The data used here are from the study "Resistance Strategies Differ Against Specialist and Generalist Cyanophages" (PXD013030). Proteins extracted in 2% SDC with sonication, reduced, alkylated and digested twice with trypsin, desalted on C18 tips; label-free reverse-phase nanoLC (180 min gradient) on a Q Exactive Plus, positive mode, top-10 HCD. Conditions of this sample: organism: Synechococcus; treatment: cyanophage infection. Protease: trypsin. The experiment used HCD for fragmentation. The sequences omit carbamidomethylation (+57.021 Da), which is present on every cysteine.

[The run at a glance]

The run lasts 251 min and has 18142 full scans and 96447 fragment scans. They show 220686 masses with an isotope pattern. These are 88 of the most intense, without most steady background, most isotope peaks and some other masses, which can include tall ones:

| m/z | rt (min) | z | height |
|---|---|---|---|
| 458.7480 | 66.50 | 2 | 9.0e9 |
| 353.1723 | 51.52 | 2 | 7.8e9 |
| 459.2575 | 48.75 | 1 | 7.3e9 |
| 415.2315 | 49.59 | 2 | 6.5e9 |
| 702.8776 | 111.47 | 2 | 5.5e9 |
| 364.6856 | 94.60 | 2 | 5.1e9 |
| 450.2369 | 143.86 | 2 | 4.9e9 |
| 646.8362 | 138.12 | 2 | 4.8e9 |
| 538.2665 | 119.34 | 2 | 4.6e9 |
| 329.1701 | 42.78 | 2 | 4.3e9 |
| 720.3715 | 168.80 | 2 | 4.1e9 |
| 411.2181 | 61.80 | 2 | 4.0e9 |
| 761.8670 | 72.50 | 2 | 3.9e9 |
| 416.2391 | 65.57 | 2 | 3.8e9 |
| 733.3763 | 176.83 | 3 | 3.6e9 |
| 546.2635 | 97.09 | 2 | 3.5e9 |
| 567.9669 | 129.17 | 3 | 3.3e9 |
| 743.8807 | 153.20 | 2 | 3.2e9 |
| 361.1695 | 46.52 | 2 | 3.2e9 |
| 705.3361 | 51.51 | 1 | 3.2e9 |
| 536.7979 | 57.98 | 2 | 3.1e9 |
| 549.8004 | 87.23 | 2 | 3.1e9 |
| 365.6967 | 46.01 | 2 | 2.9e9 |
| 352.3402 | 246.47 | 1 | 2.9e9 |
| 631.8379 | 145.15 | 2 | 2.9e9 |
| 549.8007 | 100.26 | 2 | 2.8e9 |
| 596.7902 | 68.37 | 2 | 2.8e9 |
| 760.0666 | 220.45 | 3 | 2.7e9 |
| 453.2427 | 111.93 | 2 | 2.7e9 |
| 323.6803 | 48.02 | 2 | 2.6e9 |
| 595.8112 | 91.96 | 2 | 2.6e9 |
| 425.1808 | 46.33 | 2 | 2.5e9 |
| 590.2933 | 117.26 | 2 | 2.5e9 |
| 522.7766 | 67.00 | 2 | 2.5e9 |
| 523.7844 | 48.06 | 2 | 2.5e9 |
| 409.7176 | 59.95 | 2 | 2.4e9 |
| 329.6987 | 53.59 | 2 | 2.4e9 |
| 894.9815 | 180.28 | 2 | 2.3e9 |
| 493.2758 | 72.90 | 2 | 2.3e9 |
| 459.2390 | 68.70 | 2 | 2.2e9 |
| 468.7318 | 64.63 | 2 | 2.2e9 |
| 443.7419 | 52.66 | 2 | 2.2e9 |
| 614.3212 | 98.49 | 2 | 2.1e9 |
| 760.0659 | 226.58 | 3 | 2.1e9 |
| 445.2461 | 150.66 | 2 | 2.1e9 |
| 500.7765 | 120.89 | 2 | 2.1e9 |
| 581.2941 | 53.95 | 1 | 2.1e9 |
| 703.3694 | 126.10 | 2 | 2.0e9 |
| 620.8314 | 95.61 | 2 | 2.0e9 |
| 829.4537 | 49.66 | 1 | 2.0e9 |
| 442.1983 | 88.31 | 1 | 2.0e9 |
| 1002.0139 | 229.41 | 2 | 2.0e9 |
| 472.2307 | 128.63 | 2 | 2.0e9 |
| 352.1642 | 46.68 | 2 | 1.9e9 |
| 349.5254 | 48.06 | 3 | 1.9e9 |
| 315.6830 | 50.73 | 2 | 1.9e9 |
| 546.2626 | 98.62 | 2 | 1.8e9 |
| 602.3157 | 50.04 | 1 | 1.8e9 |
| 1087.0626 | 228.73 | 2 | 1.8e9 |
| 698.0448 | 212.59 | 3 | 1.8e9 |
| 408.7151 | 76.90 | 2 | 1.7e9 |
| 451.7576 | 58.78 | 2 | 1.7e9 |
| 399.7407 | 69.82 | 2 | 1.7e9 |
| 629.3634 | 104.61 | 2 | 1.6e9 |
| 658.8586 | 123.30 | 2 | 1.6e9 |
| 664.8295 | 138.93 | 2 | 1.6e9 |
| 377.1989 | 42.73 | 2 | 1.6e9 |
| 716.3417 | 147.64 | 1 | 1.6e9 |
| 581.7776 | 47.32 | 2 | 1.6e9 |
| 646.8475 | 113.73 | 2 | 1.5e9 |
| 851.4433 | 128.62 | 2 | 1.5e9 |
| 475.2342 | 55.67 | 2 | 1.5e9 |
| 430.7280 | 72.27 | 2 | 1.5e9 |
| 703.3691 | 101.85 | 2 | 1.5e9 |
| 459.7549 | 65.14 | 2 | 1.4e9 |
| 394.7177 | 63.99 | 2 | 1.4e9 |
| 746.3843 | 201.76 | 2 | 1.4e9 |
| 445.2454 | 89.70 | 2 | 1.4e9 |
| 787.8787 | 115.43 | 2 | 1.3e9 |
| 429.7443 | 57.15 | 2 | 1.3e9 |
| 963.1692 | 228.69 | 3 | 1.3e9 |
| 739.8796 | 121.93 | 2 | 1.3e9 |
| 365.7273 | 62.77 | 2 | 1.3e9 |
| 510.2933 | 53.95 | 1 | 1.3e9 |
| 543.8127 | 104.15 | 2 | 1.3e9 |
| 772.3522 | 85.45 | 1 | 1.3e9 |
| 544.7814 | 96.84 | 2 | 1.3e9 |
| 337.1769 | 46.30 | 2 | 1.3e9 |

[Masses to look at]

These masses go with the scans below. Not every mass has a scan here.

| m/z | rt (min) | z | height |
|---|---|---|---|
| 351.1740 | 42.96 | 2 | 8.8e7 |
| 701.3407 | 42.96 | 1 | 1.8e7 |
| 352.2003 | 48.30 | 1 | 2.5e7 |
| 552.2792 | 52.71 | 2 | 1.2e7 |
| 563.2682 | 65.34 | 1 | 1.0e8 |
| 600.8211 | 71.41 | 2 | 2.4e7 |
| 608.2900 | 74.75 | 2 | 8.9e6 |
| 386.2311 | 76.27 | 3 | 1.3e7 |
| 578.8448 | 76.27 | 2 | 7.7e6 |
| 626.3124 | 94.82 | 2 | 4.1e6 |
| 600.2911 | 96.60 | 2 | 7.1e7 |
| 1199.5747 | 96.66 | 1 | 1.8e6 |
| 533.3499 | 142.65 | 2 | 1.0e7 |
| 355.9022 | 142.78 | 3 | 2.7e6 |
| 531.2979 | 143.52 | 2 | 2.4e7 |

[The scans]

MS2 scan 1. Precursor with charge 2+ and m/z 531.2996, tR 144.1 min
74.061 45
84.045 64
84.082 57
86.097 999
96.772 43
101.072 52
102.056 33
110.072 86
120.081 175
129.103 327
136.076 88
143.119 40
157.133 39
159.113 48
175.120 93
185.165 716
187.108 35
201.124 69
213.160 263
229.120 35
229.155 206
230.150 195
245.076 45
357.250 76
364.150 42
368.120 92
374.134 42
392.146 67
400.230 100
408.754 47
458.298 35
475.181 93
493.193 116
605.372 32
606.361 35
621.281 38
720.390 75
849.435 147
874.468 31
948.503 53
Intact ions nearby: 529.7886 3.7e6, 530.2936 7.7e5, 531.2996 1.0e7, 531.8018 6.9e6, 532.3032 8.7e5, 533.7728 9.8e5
Candidate sequences:
#1 IVEDFTKPL (prob. 0.99)
Ion assignments: imm(T) (74.061) | imm(E-H2O) (84.045) | imm(K-NH3) (84.082) | imm(L/I) (86.097) | imm(E) (102.056) | imm(F) (120.081) | a2 (185.165) | int VE-CO (201.124) | b2 (213.160) | int VE (229.120) | y2 (229.155) | int TK (230.150) | int ED (245.076) | y3 (357.250) | int DFT (364.150) | int EDF-H2O (374.134) | int EDF (392.146) | y4 (458.298) | int EDFT (493.193) | y5 (605.372) | y6 (720.390) | y7 (849.435) | y8 (948.503)

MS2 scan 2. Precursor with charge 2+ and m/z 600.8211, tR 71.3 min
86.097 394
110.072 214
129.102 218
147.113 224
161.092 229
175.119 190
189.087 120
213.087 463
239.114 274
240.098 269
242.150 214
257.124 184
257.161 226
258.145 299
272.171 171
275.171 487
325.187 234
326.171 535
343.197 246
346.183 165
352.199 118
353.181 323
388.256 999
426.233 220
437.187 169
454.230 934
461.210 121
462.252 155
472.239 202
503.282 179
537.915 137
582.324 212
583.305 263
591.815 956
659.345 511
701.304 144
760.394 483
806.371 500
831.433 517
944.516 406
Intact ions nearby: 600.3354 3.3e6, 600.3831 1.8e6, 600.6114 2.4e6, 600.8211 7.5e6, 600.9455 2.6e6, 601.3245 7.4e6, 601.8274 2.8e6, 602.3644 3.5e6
Candidate sequences: unassigned

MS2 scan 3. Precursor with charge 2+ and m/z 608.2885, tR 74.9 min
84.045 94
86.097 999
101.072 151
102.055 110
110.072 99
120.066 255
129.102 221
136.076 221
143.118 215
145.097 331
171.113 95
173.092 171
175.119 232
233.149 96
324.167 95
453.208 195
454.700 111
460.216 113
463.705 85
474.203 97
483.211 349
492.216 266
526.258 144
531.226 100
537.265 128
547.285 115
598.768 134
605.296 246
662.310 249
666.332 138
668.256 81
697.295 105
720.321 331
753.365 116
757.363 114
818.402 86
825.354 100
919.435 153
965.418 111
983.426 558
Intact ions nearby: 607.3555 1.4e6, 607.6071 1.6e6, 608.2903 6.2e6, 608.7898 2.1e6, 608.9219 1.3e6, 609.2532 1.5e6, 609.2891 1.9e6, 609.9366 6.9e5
Candidate sequences:
#1 SVHEPM[Oxidation]QTGIT (prob. 0.90)
#2 SVHEP[Oxidation]MQTGIT (prob. 0.10)
Ion assignments for the leading candidate: imm(E-H2O) (84.045) | imm(L/I) (86.097) | imm(Q) (101.072) | y1-H2O (102.055) | imm(H) (110.072) | y1 (120.066) | int GI-CO (143.118) | int GI (171.113) | y2 (233.149) | b3 (324.167) | b4 (453.208) | b8-H2O^2 (454.700) | b8^2 (463.705) | int PM[Oxidation]QT (474.203) | b9-H2O^2 (483.211) | b9^2 (492.216) | int PM[Oxidation]QTG (531.226) | b6 (697.295) | b7 (825.354) | b9-H2O (965.418) | b9 (983.426)

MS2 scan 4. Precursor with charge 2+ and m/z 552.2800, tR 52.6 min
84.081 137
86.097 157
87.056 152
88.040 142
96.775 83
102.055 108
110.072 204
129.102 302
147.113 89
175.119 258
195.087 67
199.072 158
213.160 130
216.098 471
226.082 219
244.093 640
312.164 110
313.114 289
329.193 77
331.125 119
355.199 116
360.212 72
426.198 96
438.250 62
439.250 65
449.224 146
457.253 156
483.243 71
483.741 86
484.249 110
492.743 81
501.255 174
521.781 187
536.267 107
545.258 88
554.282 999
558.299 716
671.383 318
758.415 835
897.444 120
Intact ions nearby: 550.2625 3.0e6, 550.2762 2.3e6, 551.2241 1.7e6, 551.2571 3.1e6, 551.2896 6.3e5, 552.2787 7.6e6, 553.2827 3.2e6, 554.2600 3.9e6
Candidate sequences: unassigned

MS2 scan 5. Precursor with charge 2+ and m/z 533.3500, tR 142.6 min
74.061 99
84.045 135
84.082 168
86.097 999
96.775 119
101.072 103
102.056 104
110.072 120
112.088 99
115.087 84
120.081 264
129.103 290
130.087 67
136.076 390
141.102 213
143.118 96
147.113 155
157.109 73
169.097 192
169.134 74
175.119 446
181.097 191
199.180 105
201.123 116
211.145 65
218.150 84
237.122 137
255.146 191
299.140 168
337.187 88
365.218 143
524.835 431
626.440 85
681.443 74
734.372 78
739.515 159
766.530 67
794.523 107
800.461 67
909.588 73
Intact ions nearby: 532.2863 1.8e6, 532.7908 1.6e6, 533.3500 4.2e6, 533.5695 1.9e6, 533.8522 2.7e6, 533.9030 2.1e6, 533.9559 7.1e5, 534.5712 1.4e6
Candidate sequences:
#1 RLINLALPR (prob. 0.98)
Ion assignments: imm(L/I) (86.097) | imm(R-NH3) (112.088) | y1-H2O (157.109) | y1 (175.119) | y2-NH3 (255.146) | parent-NH3^2 (524.835) | b6 (681.443) | a7 (766.530) | b7 (794.523) | y8 (909.588)

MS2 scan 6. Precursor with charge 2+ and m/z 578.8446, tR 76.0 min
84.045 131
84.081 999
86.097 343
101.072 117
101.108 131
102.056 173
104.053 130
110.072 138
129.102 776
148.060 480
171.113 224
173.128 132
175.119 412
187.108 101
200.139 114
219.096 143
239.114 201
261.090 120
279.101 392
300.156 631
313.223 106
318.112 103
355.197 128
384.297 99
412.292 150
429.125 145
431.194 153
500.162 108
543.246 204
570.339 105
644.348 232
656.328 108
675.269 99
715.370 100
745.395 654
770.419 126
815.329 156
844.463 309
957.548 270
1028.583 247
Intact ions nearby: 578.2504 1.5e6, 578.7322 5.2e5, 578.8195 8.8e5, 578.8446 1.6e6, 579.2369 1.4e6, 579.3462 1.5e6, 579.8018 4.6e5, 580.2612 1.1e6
Candidate sequences:
#1 KALVTGIANNR (prob. 0.99)
Ion assignments: imm(K-NH3) (84.081) | imm(L/I) (86.097) | a1 (101.108) | y1 (175.119) | b2 (200.139) | b3 (313.223) | a4 (384.297) | b4 (412.292) | y6 (644.348) | y7 (745.395) | y8 (844.463) | y9 (957.548) | y10 (1028.583)

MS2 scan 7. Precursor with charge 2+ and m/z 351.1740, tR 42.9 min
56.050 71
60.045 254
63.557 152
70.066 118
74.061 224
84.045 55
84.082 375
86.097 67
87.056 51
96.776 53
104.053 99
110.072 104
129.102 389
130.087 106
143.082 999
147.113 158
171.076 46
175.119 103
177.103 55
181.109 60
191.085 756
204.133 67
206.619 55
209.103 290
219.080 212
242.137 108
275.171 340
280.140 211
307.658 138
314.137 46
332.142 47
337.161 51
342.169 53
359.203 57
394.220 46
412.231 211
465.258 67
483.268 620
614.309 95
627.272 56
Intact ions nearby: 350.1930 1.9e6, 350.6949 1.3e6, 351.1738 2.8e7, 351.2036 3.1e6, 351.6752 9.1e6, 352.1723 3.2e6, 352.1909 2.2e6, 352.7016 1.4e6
Candidate sequences:
#1 SMAHAGK (prob. 0.99)
Ion assignments: a1 (60.045) | imm(K-NH3) (84.082) | imm(M) (104.053) | imm(H) (110.072) | y1-H2O (129.102) | y1-NH3 (130.087) | y1 (147.113) | int AH-CO (181.109) | a2 (191.085) | y2 (204.133) | y4^2 (206.619) | int AH (209.103) | b2 (219.080) | y5^2 (242.137) | y3 (275.171) | int AHA (280.140) | y6^2 (307.658) | int AHAG (337.161) | parent-H2O^2 (342.169) | y4-H2O (394.220) | y4 (412.231) | y5 (483.268) | y6 (614.309)

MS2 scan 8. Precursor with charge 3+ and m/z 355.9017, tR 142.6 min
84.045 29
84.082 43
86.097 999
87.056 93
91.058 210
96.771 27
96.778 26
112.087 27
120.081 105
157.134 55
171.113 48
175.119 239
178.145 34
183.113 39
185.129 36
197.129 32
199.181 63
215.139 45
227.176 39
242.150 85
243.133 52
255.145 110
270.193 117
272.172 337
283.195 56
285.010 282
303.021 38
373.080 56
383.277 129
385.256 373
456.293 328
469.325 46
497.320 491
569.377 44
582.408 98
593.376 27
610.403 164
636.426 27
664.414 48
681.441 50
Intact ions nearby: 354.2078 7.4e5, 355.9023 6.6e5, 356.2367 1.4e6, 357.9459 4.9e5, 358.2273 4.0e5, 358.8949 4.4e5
Candidate sequences:
#1 RLINLALPR (prob. 0.99)
Ion assignments: imm(L/I) (86.097) | imm(N) (87.056) | imm(R-NH3) (112.087) | int LA-CO (157.134) | y1 (175.119) | int LA (185.129) | int LI-CO (199.181) | int LI (227.176) | y2-NH3 (255.145) | b2 (270.193) | y2 (272.172) | b3 (383.277) | y3 (385.256) | y4 (456.293) | a4 (469.325) | b4 (497.320) | y5 (569.377) | a5 (582.408) | b5-NH3 (593.376) | b5 (610.403) | b6-NH3 (664.414) | b6 (681.441)

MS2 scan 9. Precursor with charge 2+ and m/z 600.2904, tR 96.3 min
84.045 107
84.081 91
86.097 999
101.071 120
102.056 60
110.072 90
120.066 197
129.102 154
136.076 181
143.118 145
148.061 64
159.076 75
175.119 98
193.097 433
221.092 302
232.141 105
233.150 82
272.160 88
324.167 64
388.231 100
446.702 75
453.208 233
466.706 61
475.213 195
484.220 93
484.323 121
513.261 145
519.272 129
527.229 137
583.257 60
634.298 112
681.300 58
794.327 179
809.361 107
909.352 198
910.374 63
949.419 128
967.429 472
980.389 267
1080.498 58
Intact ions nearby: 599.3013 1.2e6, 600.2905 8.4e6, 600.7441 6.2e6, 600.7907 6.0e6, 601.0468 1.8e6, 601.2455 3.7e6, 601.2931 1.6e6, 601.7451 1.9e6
Compared with scan 3, the neutral mass is about 16.00 Da lighter. Shared peaks include that scan's b3, b4, y1 and y2. Shifted by that mass, divided by the ion's charge: scan 3's b6 to 681.300, b7 to 809.361, b9 to 967.429, b9^2 to 484.220.
Candidate sequences:
#1 SVHEPMQTGIT (prob. 0.99)
Ion assignments: imm(E-H2O) (84.045) | imm(L/I) (86.097) | imm(Q) (101.071) | y1-H2O (102.056) | imm(H) (110.072) | y1 (120.066) | int TG (159.076) | y2 (233.150) | y3-H2O (272.160) | b3 (324.167) | b8-H2O^2 (446.702) | b4 (453.208) | b9-H2O^2 (475.213) | b9^2 (484.220) | y5 (519.272) | b6 (681.300) | b7 (809.361) | b9-H2O (949.419) | b9 (967.429)

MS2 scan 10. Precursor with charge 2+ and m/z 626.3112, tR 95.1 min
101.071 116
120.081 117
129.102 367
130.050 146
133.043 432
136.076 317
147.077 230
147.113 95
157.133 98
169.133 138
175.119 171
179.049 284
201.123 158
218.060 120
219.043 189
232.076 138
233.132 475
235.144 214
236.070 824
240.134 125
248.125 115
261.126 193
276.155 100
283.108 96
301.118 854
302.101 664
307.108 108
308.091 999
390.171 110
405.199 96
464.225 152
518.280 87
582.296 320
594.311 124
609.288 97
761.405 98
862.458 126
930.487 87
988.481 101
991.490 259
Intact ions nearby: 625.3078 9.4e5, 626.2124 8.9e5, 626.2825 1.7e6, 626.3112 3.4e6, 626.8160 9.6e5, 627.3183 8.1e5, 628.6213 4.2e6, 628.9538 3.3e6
Candidate sequences:
#1 M[Oxidation]IETSGVIEKE (prob. 0.99)
Ion assignments: y1-H2O (130.050) | a2 (233.132) | b2 (261.126) | y2 (276.155) | b3 (390.171) | y3 (405.199) | y4 (518.280) | parent-CH4SO^2 (594.311) | y7 (761.405) | y8 (862.458) | y9 (991.490)

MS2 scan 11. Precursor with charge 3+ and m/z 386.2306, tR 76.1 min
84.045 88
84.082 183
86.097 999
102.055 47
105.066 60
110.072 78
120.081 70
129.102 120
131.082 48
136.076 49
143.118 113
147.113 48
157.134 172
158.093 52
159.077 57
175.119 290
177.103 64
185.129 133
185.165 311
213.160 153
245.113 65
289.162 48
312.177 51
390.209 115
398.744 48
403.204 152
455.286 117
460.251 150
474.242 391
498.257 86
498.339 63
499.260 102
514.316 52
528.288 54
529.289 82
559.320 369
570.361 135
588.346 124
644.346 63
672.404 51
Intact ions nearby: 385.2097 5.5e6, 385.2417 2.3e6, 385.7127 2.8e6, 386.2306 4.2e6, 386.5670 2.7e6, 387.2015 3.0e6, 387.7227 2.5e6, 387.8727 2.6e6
Candidate sequences:
#1 KALVTGIANNR (prob. 0.99)
Ion assignments: imm(K-NH3) (84.082) | imm(L/I) (86.097) | y1-NH3 (158.093) | y1 (175.119) | y2 (289.162) | y3 (403.204) | y4 (474.242) | b6 (570.361) | y6 (644.346)

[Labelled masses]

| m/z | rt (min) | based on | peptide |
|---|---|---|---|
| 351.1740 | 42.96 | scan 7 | SMAHAGK |
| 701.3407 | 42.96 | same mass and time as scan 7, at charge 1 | SMAHAGK |
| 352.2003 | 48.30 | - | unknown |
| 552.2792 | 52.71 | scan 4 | unknown |
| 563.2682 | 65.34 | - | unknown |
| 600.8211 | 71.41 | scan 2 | unknown |
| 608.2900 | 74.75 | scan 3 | SVHEPM[Oxidation]QTGIT (site uncertain) |
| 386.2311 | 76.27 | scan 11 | KALVTGIANNR |
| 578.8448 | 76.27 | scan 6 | KALVTGIANNR |
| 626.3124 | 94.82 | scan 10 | M[Oxidation]IETSGVIEKE |
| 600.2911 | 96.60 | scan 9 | SVHEPMQTGIT |
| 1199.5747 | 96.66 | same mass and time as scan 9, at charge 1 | SVHEPMQTGIT |
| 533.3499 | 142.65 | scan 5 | RLINLALPR |
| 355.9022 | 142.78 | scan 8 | RLINLALPR |
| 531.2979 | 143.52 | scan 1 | IVEDFTKPL |